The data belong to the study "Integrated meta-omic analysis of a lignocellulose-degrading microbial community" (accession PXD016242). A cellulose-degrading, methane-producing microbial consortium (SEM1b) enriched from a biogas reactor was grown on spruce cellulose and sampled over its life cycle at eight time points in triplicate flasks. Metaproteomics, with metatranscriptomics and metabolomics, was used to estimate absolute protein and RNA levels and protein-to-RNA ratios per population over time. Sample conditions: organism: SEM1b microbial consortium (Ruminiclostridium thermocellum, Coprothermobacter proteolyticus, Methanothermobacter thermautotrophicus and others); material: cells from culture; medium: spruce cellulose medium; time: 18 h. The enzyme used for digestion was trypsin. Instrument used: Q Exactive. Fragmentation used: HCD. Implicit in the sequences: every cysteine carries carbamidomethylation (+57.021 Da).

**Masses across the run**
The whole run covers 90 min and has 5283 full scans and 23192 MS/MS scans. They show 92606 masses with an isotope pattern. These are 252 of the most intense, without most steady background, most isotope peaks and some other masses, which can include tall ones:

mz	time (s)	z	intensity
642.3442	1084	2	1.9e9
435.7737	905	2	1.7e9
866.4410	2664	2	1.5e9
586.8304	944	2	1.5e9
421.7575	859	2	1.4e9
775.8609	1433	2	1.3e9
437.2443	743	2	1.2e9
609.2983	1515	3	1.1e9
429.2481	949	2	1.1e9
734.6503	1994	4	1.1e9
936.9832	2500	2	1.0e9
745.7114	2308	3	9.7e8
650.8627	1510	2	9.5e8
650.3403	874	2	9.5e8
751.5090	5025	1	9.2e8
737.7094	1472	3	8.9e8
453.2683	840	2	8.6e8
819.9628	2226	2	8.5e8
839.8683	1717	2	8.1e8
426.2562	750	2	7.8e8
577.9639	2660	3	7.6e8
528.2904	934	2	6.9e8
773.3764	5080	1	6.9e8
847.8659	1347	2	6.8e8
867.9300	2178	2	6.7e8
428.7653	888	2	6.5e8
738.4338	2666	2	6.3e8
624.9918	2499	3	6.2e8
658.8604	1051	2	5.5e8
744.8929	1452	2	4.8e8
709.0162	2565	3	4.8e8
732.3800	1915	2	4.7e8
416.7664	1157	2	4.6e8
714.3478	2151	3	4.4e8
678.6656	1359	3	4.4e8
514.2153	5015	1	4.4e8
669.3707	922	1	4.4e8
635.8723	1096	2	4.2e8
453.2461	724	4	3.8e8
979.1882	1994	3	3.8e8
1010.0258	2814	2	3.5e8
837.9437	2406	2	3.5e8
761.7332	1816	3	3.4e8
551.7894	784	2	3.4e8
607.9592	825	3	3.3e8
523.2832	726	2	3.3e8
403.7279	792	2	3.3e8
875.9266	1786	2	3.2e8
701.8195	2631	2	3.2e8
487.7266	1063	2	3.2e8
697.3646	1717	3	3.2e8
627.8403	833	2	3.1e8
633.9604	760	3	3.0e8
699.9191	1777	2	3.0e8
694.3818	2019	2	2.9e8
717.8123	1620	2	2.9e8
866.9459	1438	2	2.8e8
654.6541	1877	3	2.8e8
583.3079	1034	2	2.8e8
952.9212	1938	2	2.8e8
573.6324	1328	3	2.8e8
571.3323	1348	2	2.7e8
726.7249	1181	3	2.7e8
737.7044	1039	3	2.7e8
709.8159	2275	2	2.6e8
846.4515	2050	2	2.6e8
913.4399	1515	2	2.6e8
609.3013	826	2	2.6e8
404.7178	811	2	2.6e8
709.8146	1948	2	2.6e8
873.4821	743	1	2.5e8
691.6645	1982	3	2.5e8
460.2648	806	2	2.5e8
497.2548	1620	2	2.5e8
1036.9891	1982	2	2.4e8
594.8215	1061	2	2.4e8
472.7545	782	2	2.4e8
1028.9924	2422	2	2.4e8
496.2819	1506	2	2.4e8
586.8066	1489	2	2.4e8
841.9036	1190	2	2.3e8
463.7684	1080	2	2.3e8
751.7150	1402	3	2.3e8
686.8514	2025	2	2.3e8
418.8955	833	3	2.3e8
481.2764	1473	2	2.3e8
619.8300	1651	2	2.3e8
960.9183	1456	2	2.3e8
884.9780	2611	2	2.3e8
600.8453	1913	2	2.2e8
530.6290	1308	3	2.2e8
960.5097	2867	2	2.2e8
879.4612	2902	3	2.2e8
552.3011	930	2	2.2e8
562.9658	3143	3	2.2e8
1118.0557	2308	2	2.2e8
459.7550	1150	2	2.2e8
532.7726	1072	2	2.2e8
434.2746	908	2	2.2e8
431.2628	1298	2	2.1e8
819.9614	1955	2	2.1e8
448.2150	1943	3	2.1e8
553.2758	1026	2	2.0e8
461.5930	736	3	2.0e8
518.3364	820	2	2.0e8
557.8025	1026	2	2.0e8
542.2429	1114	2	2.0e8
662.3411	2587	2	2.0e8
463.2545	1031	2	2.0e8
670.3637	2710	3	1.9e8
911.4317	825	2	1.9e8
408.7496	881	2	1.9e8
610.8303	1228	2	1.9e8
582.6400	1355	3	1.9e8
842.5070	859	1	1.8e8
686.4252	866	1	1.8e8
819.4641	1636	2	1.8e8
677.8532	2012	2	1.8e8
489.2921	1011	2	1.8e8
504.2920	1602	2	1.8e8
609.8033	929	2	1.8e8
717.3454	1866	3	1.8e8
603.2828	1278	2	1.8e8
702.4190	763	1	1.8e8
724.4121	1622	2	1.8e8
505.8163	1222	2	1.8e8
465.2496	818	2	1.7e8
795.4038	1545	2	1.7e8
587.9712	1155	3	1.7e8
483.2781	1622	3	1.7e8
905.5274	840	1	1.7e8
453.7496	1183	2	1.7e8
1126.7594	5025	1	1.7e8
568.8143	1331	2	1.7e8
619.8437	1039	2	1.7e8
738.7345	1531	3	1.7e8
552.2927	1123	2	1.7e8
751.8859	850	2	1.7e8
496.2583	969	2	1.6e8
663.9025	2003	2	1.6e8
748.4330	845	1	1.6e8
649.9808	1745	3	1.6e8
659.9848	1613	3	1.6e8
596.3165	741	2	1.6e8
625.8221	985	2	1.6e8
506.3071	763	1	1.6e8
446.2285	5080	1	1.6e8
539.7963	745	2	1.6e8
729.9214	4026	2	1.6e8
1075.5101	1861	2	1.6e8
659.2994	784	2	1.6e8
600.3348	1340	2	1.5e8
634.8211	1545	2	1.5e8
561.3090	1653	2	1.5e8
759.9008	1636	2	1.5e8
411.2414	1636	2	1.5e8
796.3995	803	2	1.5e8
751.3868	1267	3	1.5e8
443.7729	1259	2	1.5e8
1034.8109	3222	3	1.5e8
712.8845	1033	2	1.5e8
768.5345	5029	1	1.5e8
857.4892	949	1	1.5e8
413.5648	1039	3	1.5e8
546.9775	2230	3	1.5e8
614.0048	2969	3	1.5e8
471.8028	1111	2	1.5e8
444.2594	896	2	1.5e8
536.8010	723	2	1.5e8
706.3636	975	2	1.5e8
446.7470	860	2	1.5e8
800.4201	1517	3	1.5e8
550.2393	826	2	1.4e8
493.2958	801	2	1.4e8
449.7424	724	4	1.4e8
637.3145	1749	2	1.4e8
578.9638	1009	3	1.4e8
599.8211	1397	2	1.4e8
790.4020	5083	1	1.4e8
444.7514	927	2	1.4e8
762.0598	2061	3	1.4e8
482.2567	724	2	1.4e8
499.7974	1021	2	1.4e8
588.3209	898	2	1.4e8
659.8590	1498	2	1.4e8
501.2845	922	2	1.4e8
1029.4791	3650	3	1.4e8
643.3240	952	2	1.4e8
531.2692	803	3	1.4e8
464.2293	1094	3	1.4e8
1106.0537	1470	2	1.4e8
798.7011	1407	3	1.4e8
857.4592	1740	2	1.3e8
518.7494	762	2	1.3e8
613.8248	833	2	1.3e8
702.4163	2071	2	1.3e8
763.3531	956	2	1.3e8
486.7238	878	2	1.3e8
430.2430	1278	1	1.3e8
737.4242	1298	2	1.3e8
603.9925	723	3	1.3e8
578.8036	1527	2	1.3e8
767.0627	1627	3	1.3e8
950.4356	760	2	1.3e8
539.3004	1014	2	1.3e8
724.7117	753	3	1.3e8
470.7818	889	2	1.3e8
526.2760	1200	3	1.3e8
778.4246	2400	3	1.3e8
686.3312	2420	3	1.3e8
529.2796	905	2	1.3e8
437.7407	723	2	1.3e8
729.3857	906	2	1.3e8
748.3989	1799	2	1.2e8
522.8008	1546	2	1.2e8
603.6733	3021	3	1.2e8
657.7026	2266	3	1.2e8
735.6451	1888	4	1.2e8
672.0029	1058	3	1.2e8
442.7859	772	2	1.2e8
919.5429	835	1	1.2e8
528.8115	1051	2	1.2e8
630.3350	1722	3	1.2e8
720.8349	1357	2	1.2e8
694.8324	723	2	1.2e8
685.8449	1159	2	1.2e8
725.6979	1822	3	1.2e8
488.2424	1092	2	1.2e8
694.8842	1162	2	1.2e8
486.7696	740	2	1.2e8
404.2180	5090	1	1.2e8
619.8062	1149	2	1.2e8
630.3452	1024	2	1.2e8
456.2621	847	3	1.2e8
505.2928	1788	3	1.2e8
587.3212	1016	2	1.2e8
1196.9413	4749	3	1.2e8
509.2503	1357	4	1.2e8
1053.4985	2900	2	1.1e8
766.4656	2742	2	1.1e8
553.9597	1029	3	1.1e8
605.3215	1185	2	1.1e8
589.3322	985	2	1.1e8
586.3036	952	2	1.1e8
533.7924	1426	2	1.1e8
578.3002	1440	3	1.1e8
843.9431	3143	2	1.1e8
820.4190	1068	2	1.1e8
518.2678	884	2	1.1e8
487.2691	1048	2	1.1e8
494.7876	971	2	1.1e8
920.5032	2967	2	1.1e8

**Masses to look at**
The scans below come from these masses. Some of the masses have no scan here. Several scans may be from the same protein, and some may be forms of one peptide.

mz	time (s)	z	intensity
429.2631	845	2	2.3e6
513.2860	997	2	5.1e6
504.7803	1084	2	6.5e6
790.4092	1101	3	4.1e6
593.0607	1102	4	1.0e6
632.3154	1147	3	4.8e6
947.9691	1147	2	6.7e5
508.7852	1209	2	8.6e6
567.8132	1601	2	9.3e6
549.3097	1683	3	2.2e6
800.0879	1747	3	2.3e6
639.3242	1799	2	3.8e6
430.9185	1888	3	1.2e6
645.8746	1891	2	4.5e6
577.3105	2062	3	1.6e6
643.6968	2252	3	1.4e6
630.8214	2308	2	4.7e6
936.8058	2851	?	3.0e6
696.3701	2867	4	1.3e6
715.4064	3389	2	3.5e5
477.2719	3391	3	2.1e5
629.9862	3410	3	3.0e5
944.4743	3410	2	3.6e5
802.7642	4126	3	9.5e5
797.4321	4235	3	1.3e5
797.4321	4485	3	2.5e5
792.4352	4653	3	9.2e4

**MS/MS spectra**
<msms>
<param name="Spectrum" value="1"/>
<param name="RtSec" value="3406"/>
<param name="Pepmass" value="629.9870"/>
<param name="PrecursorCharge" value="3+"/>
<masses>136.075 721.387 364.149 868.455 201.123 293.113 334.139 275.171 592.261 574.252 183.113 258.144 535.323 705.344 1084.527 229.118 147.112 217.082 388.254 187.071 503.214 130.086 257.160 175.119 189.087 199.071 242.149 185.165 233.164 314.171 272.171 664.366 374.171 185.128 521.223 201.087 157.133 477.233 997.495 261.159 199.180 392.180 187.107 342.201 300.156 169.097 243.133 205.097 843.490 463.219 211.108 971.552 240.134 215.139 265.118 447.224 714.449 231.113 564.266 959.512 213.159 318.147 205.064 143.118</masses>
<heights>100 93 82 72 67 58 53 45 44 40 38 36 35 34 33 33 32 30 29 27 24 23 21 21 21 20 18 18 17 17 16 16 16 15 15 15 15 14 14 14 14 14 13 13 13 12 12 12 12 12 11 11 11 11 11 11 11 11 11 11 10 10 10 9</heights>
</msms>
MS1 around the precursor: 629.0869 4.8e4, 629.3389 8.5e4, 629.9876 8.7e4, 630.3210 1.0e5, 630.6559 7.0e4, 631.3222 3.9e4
Hits:
* EVYEAIVSEFGEFLQK, near certain
Assigned peaks: 147.112 is y1, 275.171 is y2, 388.254 is y3, 535.323 is y4, 664.366 is y5, 721.387 is y6, 868.455 is y7, 997.495 is y8, 1084.527 is y9, 229.118 is b2, 392.180 is b3, 521.223 is b4, 592.261 is b5, 705.344 is b6, 130.086 is y1-NH3, 257.160 is y2-H2O, 258.144 is y2-NH3, 211.108 is b2-H2O, 374.171 is b3-H2O, 503.214 is b4-H2O, 574.252 is b5-H2O, 201.123 is a2, 564.266 is a5, 157.133 is AI-CO internal, 169.097 is VS-H2O internal, 185.128 is AI internal, 185.165 is IV-CO internal, 187.071 is GE internal, 187.107 is VS internal, 189.087 is SE-CO internal, 199.071 is SE-H2O internal, 201.087 is EA internal, 205.097 is FG internal, 213.159 is IV internal, 217.082 is SE internal, 233.164 is FL-CO internal, 242.149 is LQ internal, 261.159 is FL internal, 265.118 is YE-CO internal, 293.113 is YE internal, 314.171 is EAI internal, 334.139 is EFG internal, 364.149 is YEA internal, 447.224 is GEFL internal, 463.219 is VYEA internal, 477.233 is YEAI internal, 136.075 is immonium Y

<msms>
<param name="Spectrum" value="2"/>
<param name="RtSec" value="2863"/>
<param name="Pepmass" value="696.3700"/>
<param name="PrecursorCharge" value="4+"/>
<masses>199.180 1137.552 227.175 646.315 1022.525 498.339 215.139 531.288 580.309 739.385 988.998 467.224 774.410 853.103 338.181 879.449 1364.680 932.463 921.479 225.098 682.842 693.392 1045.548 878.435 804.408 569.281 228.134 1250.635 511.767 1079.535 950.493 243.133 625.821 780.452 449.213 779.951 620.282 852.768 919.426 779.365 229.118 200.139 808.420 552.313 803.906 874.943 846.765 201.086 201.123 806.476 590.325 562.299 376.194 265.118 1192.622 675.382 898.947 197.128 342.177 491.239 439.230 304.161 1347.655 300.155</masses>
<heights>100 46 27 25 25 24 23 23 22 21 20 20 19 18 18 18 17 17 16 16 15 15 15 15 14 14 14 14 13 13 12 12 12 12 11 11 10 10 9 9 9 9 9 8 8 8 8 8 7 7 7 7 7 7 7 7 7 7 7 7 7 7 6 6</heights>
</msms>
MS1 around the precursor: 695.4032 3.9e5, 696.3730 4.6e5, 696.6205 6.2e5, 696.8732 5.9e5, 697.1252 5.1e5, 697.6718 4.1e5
Hits:
* LIEISHIIDAAELNIDTFKDQVER, near certain
Assigned peaks: 304.161 is y2, 531.288 is y4, 646.315 is y5, 774.410 is y6, 921.479 is y7, 1022.525 is y8, 511.767 is y8++, 1137.552 is y9, 569.281 is y9++, 1250.635 is y10, 625.821 is y10++, 1364.680 is y11, 682.842 is y11++, 739.385 is y12++, 803.906 is y13++, 874.943 is y15++, 932.463 is y16++, 988.998 is y17++, 1045.548 is y18++, 852.768 is y22+++, 227.175 is b2, 693.392 is b6, 806.476 is b7, 1347.655 is y11-NH3, 675.382 is b6-H2O, 199.180 is a2, 200.139 is LN-CO internal, 201.086 is AE internal, 201.123 is IS internal, 215.139 is IE-CO internal, 225.098 is SH internal, 228.134 is LN internal, 229.118 is ID internal, 243.133 is IE internal, 300.155 is IDA internal, 338.181 is ISH internal, 467.224 is EISH internal, 804.408 is y13++ isotope, 853.103 is y22+++ isotope

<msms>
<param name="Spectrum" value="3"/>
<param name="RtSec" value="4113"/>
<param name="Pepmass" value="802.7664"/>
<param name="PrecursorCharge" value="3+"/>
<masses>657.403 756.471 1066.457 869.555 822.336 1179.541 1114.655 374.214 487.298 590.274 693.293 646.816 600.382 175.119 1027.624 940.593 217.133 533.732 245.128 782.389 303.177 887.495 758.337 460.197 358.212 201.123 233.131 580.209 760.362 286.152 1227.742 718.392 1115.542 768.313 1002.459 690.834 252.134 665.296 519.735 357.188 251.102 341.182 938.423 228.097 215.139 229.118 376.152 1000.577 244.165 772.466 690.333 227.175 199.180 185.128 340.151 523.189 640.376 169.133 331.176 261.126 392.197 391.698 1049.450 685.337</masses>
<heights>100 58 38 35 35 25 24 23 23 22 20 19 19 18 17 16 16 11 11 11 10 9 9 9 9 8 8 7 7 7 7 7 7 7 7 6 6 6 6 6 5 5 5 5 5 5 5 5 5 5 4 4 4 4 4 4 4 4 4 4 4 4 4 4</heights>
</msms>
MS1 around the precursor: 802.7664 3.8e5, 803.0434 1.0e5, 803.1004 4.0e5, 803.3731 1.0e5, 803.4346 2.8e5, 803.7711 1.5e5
Hits:
* M[Oxidation]IDM[Oxidation]GIEPFLLSSALVGLIAQR, near certain
Assigned peaks: 175.119 is y1, 303.177 is y2, 374.214 is y3, 487.298 is y4, 600.382 is y5, 657.403 is y6, 756.471 is y7, 869.555 is y8, 940.593 is y9, 1027.624 is y10, 1114.655 is y11, 1227.742 is y12, 261.126 is b2, 376.152 is b3, 523.189 is b4, 580.209 is b5, 693.293 is b6, 822.336 is b7, 1066.457 is b9, 1179.541 is b10, 286.152 is y2-NH3, 357.188 is y3-NH3, 640.376 is y6-NH3, 758.337 is b7-CH4SO, 1002.459 is b9-CH4SO, 1115.542 is b10-CH4SO, 233.131 is a2, 665.296 is a6, 185.128 is AL internal, 199.180 is LL-CO internal, 201.123 is LS internal, 217.133 is PF-CO internal, 227.175 is LL internal, 229.118 is ID internal, 245.128 is PF internal, 358.212 is PFL internal

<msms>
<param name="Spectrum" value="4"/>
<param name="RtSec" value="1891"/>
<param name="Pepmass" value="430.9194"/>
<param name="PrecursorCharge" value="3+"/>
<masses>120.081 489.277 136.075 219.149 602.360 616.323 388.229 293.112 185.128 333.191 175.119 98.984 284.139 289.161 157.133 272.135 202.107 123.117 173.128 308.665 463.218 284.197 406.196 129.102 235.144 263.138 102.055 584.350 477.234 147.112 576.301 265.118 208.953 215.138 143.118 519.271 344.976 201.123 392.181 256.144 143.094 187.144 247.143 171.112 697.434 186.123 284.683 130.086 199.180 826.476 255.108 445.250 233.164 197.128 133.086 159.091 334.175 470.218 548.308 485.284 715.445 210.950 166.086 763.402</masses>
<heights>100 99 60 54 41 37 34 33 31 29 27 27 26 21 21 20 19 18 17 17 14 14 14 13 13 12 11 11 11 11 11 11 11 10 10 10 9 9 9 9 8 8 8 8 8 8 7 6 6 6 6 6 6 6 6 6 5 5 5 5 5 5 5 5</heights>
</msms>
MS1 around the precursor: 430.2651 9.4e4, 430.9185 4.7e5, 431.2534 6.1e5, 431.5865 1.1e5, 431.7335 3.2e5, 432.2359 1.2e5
Hits:
* IAVYEILTVNR, near certain
Assigned peaks: 175.119 is y1, 289.161 is y2, 388.229 is y3, 489.277 is y4, 602.360 is y5, 715.445 is y6, 185.128 is b2, 284.197 is b3, 576.301 is b5, 272.135 is y2-NH3, 584.350 is y5-H2O, 697.434 is y6-H2O, 826.476 is y7-H2O, 157.133 is a2, 548.308 is a5, 334.175 is AVY internal, 392.181 is VYE internal, 406.196 is YEI internal, 463.218 is AVYE internal, 102.055 is immonium E, 136.075 is immonium Y

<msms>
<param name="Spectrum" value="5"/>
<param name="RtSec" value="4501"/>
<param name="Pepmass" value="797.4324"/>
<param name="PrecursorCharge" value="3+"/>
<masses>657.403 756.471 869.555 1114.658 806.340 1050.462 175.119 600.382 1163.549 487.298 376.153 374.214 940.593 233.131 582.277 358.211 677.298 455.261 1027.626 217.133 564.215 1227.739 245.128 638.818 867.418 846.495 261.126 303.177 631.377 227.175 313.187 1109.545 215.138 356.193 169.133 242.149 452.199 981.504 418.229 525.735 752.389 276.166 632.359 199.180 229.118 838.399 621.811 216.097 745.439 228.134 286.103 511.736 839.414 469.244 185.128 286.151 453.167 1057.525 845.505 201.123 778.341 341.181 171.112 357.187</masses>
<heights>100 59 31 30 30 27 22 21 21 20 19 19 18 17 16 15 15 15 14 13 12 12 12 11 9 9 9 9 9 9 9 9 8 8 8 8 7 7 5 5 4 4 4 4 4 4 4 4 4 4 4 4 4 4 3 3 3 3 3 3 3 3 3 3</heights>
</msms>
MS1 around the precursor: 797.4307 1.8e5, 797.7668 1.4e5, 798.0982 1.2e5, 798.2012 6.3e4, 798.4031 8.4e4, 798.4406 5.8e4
Against scan 3, the neutral mass is about 16.00 Da lighter. The peaks in common include scan 3's y5, y6, y7, y8, y9, y10, y11 and y12. Shifted by that mass: that scan's b5 to 564.215, b6 to 677.298, b7 to 806.340, b9 to 1050.462, b10 to 1163.549.
Hits:
* M[Oxidation]IDMGIEPFLLSSALVGLIAQR, near certain
Assigned peaks: 175.119 is y1, 303.177 is y2, 374.214 is y3, 487.298 is y4, 600.382 is y5, 657.403 is y6, 756.471 is y7, 869.555 is y8, 940.593 is y9, 1027.626 is y10, 1114.658 is y11, 1227.739 is y12, 261.126 is b2, 376.153 is b3, 564.215 is b5, 677.298 is b6, 806.340 is b7, 1050.462 is b9, 1163.549 is b10, 286.151 is y2-NH3, 357.187 is y3-NH3, 233.131 is a2, 778.341 is a7, 171.112 is GI internal, 185.128 is AL internal, 199.180 is LL-CO internal, 201.123 is LS internal, 217.133 is PF-CO internal, 227.175 is LL internal, 229.118 is ID internal, 245.128 is PF internal, 313.187 is IAQ internal, 358.211 is PFL internal

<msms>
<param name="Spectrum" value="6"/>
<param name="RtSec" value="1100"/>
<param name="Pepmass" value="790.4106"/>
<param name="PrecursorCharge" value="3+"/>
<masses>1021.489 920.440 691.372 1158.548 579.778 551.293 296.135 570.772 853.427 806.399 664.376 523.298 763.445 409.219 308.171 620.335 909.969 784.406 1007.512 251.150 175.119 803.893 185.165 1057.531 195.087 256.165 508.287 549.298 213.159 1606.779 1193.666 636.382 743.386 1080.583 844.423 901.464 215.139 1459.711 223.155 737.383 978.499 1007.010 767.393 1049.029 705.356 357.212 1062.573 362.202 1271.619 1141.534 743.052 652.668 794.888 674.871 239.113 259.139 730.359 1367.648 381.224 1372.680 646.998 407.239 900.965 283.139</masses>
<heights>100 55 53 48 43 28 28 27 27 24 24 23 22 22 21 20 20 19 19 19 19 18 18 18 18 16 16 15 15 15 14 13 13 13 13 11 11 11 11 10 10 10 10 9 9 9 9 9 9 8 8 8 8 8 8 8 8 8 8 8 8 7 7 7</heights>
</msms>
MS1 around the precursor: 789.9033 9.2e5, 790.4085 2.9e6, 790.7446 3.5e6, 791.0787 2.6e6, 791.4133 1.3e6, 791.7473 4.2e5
Hits:
* AAITGHLVFSTLHTNDAASSVTR, near certain
Assigned peaks: 175.119 is y1, 549.298 is y5, 620.335 is y6, 691.372 is y7, 806.399 is y8, 920.440 is y9, 1021.489 is y10, 1158.548 is y11, 579.778 is y11++, 1372.680 is y13, 1459.711 is y14, 730.359 is y14++, 1606.779 is y15, 803.893 is y15++, 853.427 is y16++, 909.969 is y17++, 978.499 is y18++, 1007.010 is y19++, 1057.531 is y20++, 705.356 is y20+++, 743.052 is y21+++, 256.165 is b3, 357.212 is b4, 551.293 is b6, 664.376 is b7, 763.445 is b8, 674.871 is b13++, 259.139 is y2-NH3, 570.772 is y11-H2O++, 794.888 is y15-H2O++, 844.423 is y16-H2O++, 900.965 is y17-H2O++, 901.464 is y17-NH3++, 1049.029 is y20-NH3++, 1080.583 is b11-H2O, 1193.666 is b12-H2O, 523.298 is a6, 636.382 is a7, 784.406 is p-H2O+++, 185.165 is LV-CO internal, 195.087 is GH internal, 213.159 is LV internal, 215.139 is IT internal, 223.155 is HL-CO internal, 239.113 is HT internal, 251.150 is HL internal, 296.135 is TGH internal, 308.171 is GHL internal, 407.239 is GHLV internal, 409.219 is ITGH internal, 743.386 is y21+++ isotope, 1007.512 is y19++ isotope

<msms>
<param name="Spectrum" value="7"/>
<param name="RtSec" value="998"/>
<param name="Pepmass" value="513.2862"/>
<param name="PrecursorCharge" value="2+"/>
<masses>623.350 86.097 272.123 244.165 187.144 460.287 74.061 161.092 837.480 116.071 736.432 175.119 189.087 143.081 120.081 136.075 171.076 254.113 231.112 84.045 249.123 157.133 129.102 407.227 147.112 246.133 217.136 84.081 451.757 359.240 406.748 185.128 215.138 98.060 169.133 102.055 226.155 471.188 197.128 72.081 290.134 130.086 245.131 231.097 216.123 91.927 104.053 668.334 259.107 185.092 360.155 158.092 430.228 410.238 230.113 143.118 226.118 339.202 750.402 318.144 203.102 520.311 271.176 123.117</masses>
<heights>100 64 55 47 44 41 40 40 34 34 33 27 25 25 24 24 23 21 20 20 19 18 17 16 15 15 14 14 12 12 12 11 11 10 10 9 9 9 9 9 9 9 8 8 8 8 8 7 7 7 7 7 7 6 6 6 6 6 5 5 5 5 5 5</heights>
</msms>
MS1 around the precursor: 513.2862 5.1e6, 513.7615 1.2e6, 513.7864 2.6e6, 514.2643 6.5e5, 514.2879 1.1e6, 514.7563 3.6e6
Hits:
* STTLYTALR, near certain
Assigned peaks: 175.119 is y1, 359.240 is y3, 460.287 is y4, 623.350 is y5, 736.432 is y6, 837.480 is y7, 189.087 is b2, 290.134 is b3, 158.092 is y1-NH3, 271.176 is y2-NH3, 410.238 is y7-H2O++, 171.076 is b2-H2O, 272.123 is b3-H2O, 161.092 is a2, 157.133 is AL-CO internal, 185.092 is TT-H2O internal, 185.128 is AL internal, 187.144 is TL-CO internal, 197.128 is TL-H2O internal, 203.102 is TT internal, 215.138 is TL internal, 74.061 is immonium T, 86.097 is immonium L/I, 136.075 is immonium Y

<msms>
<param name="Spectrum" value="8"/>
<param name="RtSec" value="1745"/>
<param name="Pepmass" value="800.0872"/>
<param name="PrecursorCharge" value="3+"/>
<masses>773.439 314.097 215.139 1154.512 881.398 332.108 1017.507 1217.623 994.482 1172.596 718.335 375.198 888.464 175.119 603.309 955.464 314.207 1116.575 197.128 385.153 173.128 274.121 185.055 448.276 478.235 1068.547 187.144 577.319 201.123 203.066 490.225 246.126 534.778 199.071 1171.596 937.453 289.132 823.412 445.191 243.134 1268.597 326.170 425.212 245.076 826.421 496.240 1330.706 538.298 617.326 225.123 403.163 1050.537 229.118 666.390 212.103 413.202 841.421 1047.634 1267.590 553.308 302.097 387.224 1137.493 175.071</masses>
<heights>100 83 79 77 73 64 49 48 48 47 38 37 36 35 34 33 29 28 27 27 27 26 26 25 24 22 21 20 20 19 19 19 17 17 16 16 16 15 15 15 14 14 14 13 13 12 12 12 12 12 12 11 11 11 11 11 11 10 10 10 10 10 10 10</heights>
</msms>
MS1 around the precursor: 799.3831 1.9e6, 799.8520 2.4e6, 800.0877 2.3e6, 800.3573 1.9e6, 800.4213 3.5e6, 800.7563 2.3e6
Hits:
* ELCKPNVNILTVEDPVESTIK, near certain
Assigned peaks: 448.276 is y4, 577.319 is y5, 773.439 is y7, 387.224 is y7++, 888.464 is y8, 1017.507 is y9, 1116.575 is y10, 1217.623 is y11, 1330.706 is y12, 243.134 is b2, 403.163 is b3, 841.421 is b7, 955.464 is b8, 478.235 is b8++, 1068.547 is b9, 534.778 is b9++, 225.123 is b2-H2O, 385.153 is b3-H2O, 823.412 is b7-H2O, 937.453 is b8-H2O, 1050.537 is b9-H2O, 215.139 is a2, 314.207 is LTV internal, 326.170 is PVE internal, 413.202 is PVES internal, 425.212 is PNVN internal, 445.191 is TVED internal, 538.298 is PNVNI internal

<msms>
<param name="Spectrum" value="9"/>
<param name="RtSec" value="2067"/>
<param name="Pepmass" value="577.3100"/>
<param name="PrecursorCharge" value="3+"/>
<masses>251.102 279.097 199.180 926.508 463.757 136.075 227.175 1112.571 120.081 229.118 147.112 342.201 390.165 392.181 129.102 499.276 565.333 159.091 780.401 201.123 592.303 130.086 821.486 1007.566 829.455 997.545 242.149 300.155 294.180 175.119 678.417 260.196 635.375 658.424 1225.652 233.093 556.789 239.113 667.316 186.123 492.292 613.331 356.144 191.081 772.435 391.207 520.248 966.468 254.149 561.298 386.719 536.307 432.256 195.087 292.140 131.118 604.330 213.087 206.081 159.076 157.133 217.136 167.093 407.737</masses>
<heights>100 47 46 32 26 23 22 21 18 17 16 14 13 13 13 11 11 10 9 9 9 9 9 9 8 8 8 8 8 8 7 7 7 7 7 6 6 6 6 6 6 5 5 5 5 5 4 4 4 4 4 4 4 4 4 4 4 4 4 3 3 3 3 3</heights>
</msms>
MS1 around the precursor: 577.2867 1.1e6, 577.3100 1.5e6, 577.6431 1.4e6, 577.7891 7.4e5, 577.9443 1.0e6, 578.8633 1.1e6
Hits:
* DYIIIDAPGHVEFLK, near certain
Assigned peaks: 147.112 is y1, 260.196 is y2, 536.307 is y4, 635.375 is y5, 772.435 is y6, 386.719 is y6++, 829.455 is y7, 926.508 is y8, 463.757 is y8++, 997.545 is y9, 499.276 is y9++, 1112.571 is y10, 556.789 is y10++, 1225.652 is y11, 613.331 is y11++, 279.097 is b2, 392.181 is b3, 129.102 is y1-H2O, 130.086 is y1-NH3, 604.330 is y11-H2O++, 251.102 is a2, 167.093 is GH-CO internal, 195.087 is GH internal, 199.180 is II-CO internal, 201.123 is ID-CO internal, 227.175 is II internal, 229.118 is ID internal, 292.140 is PGH internal, 300.155 is IDA internal, 342.201 is IID internal, 391.207 is PGHV internal, 520.248 is PGHVE internal, 667.316 is PGHVEF internal, 120.081 is immonium F, 136.075 is immonium Y

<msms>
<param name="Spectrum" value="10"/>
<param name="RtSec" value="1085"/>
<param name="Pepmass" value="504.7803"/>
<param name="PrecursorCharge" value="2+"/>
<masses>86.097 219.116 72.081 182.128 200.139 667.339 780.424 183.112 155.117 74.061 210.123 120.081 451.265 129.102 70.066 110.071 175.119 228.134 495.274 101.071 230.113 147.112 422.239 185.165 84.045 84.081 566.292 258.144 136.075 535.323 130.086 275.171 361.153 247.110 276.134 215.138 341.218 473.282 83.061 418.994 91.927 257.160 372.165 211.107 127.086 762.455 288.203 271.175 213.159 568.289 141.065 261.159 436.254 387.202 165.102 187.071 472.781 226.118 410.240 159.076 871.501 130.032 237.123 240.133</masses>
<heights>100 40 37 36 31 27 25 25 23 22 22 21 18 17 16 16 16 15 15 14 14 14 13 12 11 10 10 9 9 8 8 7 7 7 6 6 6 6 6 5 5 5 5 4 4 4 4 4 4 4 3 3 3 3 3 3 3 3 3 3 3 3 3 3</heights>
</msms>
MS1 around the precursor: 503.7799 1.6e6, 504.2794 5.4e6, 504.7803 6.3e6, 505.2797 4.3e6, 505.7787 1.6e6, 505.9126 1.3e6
Hits:
* M[Oxidation]VNIIFQK, near certain
Assigned peaks: 147.112 is y1, 275.171 is y2, 422.239 is y3, 535.323 is y4, 762.455 is y6, 247.110 is b2, 361.153 is b3, 129.102 is y1-H2O, 130.086 is y1-NH3, 257.160 is y2-H2O, 258.144 is y2-NH3, 183.112 is b2-CH4SO, 410.240 is b4-CH4SO, 219.116 is a2, 472.781 is p-CH4SO++, 341.218 is NII internal, 72.081 is immonium V, 84.045 is immonium Q-NH3, 84.081 is immonium K-NH3, 86.097 is immonium L/I, 101.071 is immonium Q, 120.081 is immonium F

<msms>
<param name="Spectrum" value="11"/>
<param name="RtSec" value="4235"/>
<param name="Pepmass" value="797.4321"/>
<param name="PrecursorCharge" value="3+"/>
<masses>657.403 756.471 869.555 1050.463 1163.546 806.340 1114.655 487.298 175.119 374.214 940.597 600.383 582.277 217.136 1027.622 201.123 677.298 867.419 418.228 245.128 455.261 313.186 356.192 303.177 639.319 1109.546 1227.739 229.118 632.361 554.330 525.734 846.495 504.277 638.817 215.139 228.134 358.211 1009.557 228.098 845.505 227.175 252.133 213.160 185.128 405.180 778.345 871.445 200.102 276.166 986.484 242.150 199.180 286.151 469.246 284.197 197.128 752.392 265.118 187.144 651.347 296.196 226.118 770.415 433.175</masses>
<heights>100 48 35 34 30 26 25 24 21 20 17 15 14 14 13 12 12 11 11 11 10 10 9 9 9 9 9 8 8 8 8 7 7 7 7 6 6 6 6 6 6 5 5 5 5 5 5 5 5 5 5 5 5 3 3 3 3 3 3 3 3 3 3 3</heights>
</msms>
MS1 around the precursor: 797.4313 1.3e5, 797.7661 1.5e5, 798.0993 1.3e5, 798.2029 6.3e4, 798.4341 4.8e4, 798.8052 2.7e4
The same precursor as scan 5, but 4 min earlier. A modification may sit on another residue here, which would move the fragments between the two sites. Recurring here: scan 5's y5, y6, y7, y8, y9, y10, y11 and y12.
Hits:
* MIDM[Oxidation]GIEPFLLSSALVGLIAQR, likely
* M[Oxidation]IDMGIEPFLLSSALVGLIAQR, long shot
Assigned peaks, taking the likeliest candidate: 175.119 is y1, 303.177 is y2, 374.214 is y3, 487.298 is y4, 600.383 is y5, 657.403 is y6, 756.471 is y7, 869.555 is y8, 940.597 is y9, 1027.622 is y10, 1114.655 is y11, 1227.739 is y12, 245.128 is b2, 677.298 is b6, 806.340 is b7, 1050.463 is b9, 1163.546 is b10, 286.151 is y2-NH3, 217.136 is a2, 778.345 is a7, 185.128 is AL internal, 199.180 is LL-CO internal, 200.102 is AQ internal, 201.123 is LS internal, 213.160 is LV internal, 227.175 is LL internal, 229.118 is ID internal, 284.197 is ALV internal, 313.186 is IAQ internal, 358.211 is PFL internal, 433.175 is IDM[Oxidation]G internal

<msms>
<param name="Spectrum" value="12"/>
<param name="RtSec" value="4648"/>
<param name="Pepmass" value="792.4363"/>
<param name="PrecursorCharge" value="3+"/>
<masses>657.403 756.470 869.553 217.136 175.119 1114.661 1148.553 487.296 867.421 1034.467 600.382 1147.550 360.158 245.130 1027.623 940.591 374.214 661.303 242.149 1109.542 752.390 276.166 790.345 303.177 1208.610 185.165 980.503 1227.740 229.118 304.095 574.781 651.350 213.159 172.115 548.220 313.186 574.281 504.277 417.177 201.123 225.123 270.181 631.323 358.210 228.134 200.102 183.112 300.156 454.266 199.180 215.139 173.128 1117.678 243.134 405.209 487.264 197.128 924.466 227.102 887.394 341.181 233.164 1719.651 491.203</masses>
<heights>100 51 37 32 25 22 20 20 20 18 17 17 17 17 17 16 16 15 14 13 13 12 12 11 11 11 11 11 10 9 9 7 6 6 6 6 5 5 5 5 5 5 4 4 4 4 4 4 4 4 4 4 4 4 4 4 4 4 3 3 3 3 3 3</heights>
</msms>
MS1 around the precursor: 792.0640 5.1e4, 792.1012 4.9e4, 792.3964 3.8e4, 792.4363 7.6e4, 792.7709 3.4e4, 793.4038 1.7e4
Hits:
* MIDMGIEPFLLSSALVGLIAQR via the M+1 peak, near certain
Assigned peaks: 175.119 is y1, 303.177 is y2, 374.214 is y3, 487.296 is y4, 600.382 is y5, 657.403 is y6, 756.470 is y7, 869.553 is y8, 940.591 is y9, 1027.623 is y10, 1114.661 is y11, 1227.740 is y12, 245.130 is b2, 360.158 is b3, 491.203 is b4, 548.220 is b5, 661.303 is b6, 790.345 is b7, 887.394 is b8, 1034.467 is b9, 1147.550 is b10, 217.136 is a2, 173.128 is LS-CO internal, 183.112 is LS-H2O internal, 185.165 is LV-CO internal, 200.102 is AQ internal, 201.123 is LS internal, 213.159 is LV internal, 215.139 is IE-CO internal, 225.123 is IE-H2O internal, 227.102 is EP internal, 229.118 is ID internal, 243.134 is IE internal, 270.181 is LVG internal, 300.156 is GIE internal, 304.095 is DMG internal, 313.186 is IAQ internal, 358.210 is PFL internal, 417.177 is IDMG internal, 1148.553 is b10 isotope

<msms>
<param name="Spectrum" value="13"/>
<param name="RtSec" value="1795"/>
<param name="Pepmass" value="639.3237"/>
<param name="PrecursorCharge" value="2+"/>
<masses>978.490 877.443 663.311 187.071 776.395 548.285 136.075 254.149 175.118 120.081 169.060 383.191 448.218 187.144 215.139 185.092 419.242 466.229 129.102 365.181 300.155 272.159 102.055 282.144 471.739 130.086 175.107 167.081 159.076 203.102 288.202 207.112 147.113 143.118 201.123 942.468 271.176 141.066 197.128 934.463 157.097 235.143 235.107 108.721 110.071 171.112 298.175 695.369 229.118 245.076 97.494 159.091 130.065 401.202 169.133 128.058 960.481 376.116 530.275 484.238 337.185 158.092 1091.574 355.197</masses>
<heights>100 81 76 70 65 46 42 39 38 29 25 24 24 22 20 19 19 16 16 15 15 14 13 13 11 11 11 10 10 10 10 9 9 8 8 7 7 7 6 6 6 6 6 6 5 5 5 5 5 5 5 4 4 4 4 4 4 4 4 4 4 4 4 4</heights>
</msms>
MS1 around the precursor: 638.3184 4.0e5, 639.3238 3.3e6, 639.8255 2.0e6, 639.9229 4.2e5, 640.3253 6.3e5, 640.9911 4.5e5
Hits:
* EGITTIDEMLR, near certain
Assigned peaks: 175.118 is y1, 288.202 is y2, 419.242 is y3, 548.285 is y4, 663.311 is y5, 776.395 is y6, 877.443 is y7, 978.490 is y8, 1091.574 is y9, 187.071 is b2, 300.155 is b3, 401.202 is b4, 158.092 is y1-NH3, 271.176 is y2-NH3, 530.275 is y4-H2O, 960.481 is y8-H2O, 169.060 is b2-H2O, 282.144 is b3-H2O, 383.191 is b4-H2O, 484.238 is b5-H2O, 102.055 is a1, 159.076 is a2, 272.159 is a3, 143.118 is GI-CO internal, 171.112 is GI internal, 175.107 is TT-CO internal, 185.092 is TT-H2O internal, 187.144 is IT-CO internal, 197.128 is IT-H2O internal, 201.123 is ID-CO internal, 203.102 is TT internal, 215.139 is IT internal, 229.118 is ID internal, 245.076 is DE internal, 376.116 is DEM internal

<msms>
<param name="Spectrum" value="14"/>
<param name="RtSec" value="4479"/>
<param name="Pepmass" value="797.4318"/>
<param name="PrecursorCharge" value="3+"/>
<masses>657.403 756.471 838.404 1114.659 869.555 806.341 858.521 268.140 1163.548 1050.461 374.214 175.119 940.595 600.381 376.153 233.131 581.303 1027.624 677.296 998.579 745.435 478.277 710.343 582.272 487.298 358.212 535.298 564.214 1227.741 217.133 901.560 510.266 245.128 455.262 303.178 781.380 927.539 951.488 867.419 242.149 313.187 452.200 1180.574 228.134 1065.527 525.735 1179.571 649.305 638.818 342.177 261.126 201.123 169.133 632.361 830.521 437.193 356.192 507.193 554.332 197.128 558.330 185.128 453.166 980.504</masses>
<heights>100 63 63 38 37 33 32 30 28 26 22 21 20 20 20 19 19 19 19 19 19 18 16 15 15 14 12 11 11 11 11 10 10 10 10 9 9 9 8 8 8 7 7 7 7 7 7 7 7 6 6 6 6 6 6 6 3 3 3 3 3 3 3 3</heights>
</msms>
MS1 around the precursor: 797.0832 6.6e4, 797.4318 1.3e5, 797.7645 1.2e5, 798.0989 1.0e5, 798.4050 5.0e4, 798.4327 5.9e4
The same precursor as scan 5 and at about the same time. Shared peaks include that scan's y5, y6, y7, y8, y9, y10, y11 and y12.
Hits:
* M[Oxidation]IDMGIEPFLLSSALVGLIAQR, near certain
Assigned peaks: 175.119 is y1, 303.178 is y2, 374.214 is y3, 487.298 is y4, 600.381 is y5, 657.403 is y6, 756.471 is y7, 869.555 is y8, 940.595 is y9, 1027.624 is y10, 1114.659 is y11, 1227.741 is y12, 261.126 is b2, 376.153 is b3, 507.193 is b4, 564.214 is b5, 677.296 is b6, 806.341 is b7, 1050.461 is b9, 1163.548 is b10, 197.128 is b2-CH4SO, 233.131 is a2, 649.305 is a6, 185.128 is AL internal, 201.123 is LS internal, 217.133 is PF-CO internal, 245.128 is PF internal, 313.187 is IAQ internal, 358.212 is PFL internal, 558.330 is PFLLS internal

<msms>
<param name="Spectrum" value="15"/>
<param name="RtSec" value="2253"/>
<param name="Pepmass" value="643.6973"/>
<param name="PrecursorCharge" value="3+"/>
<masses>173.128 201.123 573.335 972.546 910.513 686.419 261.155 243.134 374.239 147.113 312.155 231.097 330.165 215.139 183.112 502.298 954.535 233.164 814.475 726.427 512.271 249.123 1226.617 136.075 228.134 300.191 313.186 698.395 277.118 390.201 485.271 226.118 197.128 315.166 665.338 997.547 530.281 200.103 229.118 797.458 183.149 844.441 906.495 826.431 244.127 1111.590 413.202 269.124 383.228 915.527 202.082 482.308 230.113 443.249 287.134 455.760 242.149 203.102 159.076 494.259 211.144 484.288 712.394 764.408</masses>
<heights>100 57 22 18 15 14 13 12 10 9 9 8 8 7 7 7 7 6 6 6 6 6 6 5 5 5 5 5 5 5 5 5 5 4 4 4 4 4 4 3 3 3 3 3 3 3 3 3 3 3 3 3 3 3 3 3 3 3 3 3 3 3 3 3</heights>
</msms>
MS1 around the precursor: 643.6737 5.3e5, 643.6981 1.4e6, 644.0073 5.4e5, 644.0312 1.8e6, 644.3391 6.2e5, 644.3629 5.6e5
Hits:
* TVVTEINSLGTQIAQLNK, very likely
Assigned peaks: 147.113 is y1, 261.155 is y2, 374.239 is y3, 502.298 is y4, 573.335 is y5, 686.419 is y6, 814.475 is y7, 915.527 is y8, 972.546 is y9, 201.123 is b2, 300.191 is b3, 530.281 is b5, 844.441 is b8, 244.127 is y2-NH3, 484.288 is y4-H2O, 485.271 is y4-NH3, 954.535 is y9-H2O, 183.112 is b2-H2O, 383.228 is b4-H2O, 512.271 is b5-H2O, 826.431 is b8-H2O, 1226.617 is b12-NH3, 173.128 is a2, 159.076 is GT internal, 200.103 is AQ internal, 202.082 is NS internal, 203.102 is TE-CO internal, 215.139 is EI-CO internal, 228.134 is IN internal, 230.113 is TQ internal, 231.097 is TE internal, 242.149 is QI internal, 243.134 is EI internal, 269.124 is GTQ-H2O internal, 287.134 is GTQ internal, 312.155 is VTE-H2O internal, 313.186 is QIA internal, 315.166 is INS internal, 330.165 is VTE internal, 443.249 is VTEI internal

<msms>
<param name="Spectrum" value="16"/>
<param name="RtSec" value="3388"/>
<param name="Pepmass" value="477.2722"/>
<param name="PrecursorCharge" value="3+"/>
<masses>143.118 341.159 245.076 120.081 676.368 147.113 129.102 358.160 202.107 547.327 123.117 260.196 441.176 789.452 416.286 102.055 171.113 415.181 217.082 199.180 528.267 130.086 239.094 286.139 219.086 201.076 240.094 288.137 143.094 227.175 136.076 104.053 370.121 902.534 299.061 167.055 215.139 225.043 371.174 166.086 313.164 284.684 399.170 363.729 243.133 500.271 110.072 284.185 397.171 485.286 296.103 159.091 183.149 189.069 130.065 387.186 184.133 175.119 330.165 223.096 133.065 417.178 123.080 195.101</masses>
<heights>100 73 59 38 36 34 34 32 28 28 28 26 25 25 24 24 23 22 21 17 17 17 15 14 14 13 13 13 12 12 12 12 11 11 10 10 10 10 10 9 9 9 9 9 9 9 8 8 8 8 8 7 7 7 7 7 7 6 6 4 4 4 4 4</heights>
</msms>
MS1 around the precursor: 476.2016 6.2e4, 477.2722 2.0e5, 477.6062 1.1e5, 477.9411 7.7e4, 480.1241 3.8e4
Hits:
* GIDEILLEMGVLK, near certain
Assigned peaks: 147.113 is y1, 260.196 is y2, 416.286 is y4, 547.327 is y5, 676.368 is y6, 789.452 is y7, 902.534 is y8, 171.113 is b2, 286.139 is b3, 415.181 is b4, 528.267 is b5, 129.102 is y1-H2O, 130.086 is y1-NH3, 397.171 is b4-H2O, 143.118 is a2, 387.186 is a4, 500.271 is a5, 288.137 is MGV internal, 358.160 is IDE internal, 417.178 is EMGV internal, 102.055 is immonium E, 104.053 is immonium M

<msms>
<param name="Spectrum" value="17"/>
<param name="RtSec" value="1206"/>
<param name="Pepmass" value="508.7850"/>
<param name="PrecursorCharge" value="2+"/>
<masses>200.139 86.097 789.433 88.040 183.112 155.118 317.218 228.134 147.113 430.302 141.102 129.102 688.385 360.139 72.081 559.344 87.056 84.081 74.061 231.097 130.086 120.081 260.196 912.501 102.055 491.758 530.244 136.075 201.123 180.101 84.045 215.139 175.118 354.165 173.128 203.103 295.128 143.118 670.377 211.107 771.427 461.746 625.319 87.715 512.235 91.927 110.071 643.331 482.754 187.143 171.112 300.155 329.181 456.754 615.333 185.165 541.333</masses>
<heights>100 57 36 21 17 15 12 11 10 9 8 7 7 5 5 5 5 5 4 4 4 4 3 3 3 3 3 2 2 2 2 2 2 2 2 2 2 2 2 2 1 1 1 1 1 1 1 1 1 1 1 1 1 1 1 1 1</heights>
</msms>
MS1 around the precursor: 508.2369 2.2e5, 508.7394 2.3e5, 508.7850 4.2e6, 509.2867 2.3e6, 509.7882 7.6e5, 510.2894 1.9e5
Hits:
* AKEVLEEAK, toss-up
* EKAEELGIK, long shot
* TLNEIEIGK, long shot
Assigned peaks, taking the likeliest candidate: 147.113 is y1, 688.385 is y6, 200.139 is b2, 329.181 is b3, 541.333 is b5, 670.377 is b6, 129.102 is y1-H2O, 130.086 is y1-NH3, 201.123 is y2-NH3, 183.112 is b2-NH3, 72.081 is immonium V, 84.045 is immonium E-H2O, 84.081 is immonium K-NH3, 86.097 is immonium L/I, 102.055 is immonium E

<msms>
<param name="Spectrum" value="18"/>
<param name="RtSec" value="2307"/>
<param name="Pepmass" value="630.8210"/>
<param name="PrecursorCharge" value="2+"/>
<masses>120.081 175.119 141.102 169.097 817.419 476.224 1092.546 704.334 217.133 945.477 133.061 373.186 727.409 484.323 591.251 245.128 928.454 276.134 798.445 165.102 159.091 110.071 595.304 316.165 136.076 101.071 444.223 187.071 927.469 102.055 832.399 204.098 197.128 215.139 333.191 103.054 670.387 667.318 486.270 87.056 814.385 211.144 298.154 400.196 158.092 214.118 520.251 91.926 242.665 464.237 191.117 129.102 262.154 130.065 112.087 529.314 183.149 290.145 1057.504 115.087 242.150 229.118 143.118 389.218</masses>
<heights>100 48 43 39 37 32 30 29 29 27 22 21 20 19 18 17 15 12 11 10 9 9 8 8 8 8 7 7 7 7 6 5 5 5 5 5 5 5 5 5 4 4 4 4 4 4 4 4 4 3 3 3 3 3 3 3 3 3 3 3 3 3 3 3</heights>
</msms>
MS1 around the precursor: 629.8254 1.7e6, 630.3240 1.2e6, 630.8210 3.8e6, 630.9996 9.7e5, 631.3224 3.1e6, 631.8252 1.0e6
Hits: unidentified

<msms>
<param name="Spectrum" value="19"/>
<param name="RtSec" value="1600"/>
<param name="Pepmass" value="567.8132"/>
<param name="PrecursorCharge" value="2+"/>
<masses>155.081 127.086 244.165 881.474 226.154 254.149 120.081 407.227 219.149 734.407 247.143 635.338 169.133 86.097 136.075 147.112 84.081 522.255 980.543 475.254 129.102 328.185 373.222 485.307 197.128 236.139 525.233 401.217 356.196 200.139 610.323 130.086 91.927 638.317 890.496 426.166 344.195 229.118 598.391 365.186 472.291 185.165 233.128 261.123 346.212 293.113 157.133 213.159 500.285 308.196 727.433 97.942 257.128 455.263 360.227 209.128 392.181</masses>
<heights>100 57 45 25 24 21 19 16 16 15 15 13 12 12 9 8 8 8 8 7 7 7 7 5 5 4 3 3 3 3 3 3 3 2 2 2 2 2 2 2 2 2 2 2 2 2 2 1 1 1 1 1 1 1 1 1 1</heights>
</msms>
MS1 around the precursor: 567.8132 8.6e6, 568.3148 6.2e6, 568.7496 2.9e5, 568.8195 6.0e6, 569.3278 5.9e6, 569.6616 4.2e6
Hits: not identified

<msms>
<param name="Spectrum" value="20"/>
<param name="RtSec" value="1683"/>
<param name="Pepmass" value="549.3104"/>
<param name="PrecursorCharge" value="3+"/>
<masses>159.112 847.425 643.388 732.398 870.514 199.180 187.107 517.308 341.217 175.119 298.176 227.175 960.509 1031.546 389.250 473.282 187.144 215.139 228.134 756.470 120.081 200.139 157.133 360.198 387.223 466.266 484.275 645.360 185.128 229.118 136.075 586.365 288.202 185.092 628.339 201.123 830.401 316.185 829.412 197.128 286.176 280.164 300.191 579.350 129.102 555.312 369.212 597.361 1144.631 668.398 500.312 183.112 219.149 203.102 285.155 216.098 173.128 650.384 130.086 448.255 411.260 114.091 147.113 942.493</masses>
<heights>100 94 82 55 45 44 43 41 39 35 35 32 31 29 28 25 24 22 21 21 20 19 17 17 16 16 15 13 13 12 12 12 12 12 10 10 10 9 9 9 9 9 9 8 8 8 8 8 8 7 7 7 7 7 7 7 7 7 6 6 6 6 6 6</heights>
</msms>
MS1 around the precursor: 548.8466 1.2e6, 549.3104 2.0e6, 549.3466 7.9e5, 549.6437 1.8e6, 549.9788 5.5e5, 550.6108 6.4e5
Hits:
* SVITTLAIDSQQTIR, near certain
Assigned peaks: 175.119 is y1, 288.202 is y2, 389.250 is y3, 517.308 is y4, 645.360 is y5, 732.398 is y6, 847.425 is y7, 960.509 is y8, 1031.546 is y9, 1144.631 is y10, 187.107 is b2, 300.191 is b3, 628.339 is y5-NH3, 829.412 is y7-H2O, 830.401 is y7-NH3, 942.493 is y8-H2O, 484.275 is b5-H2O, 597.361 is b6-H2O, 668.398 is b7-H2O, 159.112 is a2, 157.133 is LA-CO internal, 185.092 is TT-H2O internal, 185.128 is LA internal, 187.144 is IT-CO internal, 197.128 is IT-H2O internal, 201.123 is ID-CO internal, 203.102 is TT internal, 215.139 is IT internal, 216.098 is SQ internal, 229.118 is ID internal, 286.176 is TLA internal, 298.176 is ITT-H2O internal, 316.185 is ITT internal, 387.223 is TTLA internal

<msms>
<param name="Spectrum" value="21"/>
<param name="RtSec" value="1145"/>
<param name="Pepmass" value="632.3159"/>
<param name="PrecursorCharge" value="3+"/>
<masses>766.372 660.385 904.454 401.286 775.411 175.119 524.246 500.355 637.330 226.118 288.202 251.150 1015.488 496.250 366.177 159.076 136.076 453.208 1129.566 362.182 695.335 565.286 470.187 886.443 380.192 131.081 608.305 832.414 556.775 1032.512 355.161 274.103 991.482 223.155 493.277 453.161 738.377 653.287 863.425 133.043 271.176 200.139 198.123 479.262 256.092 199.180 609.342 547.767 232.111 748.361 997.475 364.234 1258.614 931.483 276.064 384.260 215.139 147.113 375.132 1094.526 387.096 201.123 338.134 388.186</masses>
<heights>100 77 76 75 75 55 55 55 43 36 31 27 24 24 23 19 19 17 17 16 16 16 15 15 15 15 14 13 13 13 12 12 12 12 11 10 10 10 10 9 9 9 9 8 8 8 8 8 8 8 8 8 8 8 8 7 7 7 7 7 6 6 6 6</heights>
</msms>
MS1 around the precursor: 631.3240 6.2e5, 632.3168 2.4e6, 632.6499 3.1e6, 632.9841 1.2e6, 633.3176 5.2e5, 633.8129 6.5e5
Hits:
* ASDIHIEPQEDCVLIR, near certain
Assigned peaks: 175.119 is y1, 288.202 is y2, 401.286 is y3, 500.355 is y4, 660.385 is y5, 775.411 is y6, 904.454 is y7, 1032.512 is y8, 1129.566 is y9, 565.286 is y9++, 1258.614 is y10, 159.076 is b2, 274.103 is b3, 524.246 is b5, 637.330 is b6, 766.372 is b7, 863.425 is b8, 991.482 is b9, 496.250 is b9++, 271.176 is y2-NH3, 384.260 is y3-NH3, 886.443 is y7-H2O, 1015.488 is y8-NH3, 556.775 is y9-NH3++, 256.092 is b3-H2O, 748.361 is b7-H2O, 131.081 is a2, 738.377 is a7, 198.123 is PQ-CO internal, 223.155 is IH-CO internal, 226.118 is PQ internal, 251.150 is IH internal, 276.064 is DC internal, 355.161 is EPQ internal, 362.182 is HIE-H2O internal, 364.234 is IHI internal, 366.177 is DIH internal, 375.132 is DCV internal, 380.192 is HIE internal, 453.208 is SDIH internal, 470.187 is PQED internal, 479.262 is DIHI internal, 493.277 is IHIE internal, 133.043 is immonium C(cam)

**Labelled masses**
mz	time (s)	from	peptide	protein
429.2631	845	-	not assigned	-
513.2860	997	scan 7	STTLYTALR	Type II secretion system protein E (A3DEG0)
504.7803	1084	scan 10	M[Oxidation]VNIIFQK	Type II secretion system protein E (A3DEG0)
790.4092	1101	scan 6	AAITGHLVFSTLHTNDAASSVTR	Type II secretion system protein E (A3DEG0)
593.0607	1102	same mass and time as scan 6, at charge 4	AAITGHLVFSTLHTNDAASSVTR	Type II secretion system protein E (A3DEG0)
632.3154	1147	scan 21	ASDIHIEPQEDCVLIR	Type II secretion system protein E (A3DEG0)
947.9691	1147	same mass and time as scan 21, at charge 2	ASDIHIEPQEDCVLIR	Type II secretion system protein E (A3DEG0)
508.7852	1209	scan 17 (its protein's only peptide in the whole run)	AKEVLEEAK (only a guess)	ptsP, if the peptide is right (rests on one peptide)
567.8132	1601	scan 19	not assigned	-
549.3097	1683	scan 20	SVITTLAIDSQQTIR	flgK
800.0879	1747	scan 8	ELCKPNVNILTVEDPVESTIK	Type II secretion system protein E (A3DEG0)
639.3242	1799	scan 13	EGITTIDEMLR	Type II secretion system protein E (A3DEG0)
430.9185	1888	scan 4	IAVYEILTVNR	Type II secretion system protein E (A3DEG0)
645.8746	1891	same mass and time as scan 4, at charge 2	IAVYEILTVNR	Type II secretion system protein E (A3DEG0)
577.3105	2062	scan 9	DYIIIDAPGHVEFLK	sulfate adenylyltransferase (A3DIG0)
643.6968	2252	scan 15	TVVTEINSLGTQIAQLNK	flgK
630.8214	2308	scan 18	not assigned	-
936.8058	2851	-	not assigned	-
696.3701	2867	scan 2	LIEISHIIDAAELNIDTFKDQVER	sulfate adenylyltransferase (A3DIG0)
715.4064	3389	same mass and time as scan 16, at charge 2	GIDEILLEMGVLK	Type II secretion system protein E (A3DEG0)
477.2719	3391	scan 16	GIDEILLEMGVLK	Type II secretion system protein E (A3DEG0)
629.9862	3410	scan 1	EVYEAIVSEFGEFLQK	sulfate adenylyltransferase (A3DIG0)
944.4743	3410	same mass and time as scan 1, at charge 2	EVYEAIVSEFGEFLQK	sulfate adenylyltransferase (A3DIG0)
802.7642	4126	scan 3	M[Oxidation]IDM[Oxidation]GIEPFLLSSALVGLIAQR	Type II secretion system protein E (A3DEG0)
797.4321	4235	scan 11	MIDM[Oxidation]GIEPFLLSSALVGLIAQR (site uncertain)	Type II secretion system protein E (A3DEG0)
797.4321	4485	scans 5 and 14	M[Oxidation]IDMGIEPFLLSSALVGLIAQR	Type II secretion system protein E (A3DEG0)
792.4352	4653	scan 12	MIDMGIEPFLLSSALVGLIAQR via the M+1 peak	Type II secretion system protein E (A3DEG0)

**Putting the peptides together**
- Scans 1, 2 and 9: 3 peptides of sulfate adenylyltransferase (Cthe_2537, A3DIG0, Acetivibrio thermocellus). These scans cover residues 84-98, 154-169 and 348-371 of its 599 residues.
- Scans 3, 4, 5, 6, 7, 8, 10, 11, 12, 13, 14, 16 and 21: 9 peptides of Type II secretion system protein E (Cthe_1107, A3DEG0, Acetivibrio thermocellus). These scans cover residues 8-20, 408-415, 421-436, 553-582, 629-673, 724-734 and 771-781 of its 787 residues.
- Scans 15 and 20: 2 peptides of Flagellar hook-associated protein 1 (flgK, A3DHL6, Acetivibrio thermocellus). These scans cover residues 169-186 and 444-458 of its 519 residues.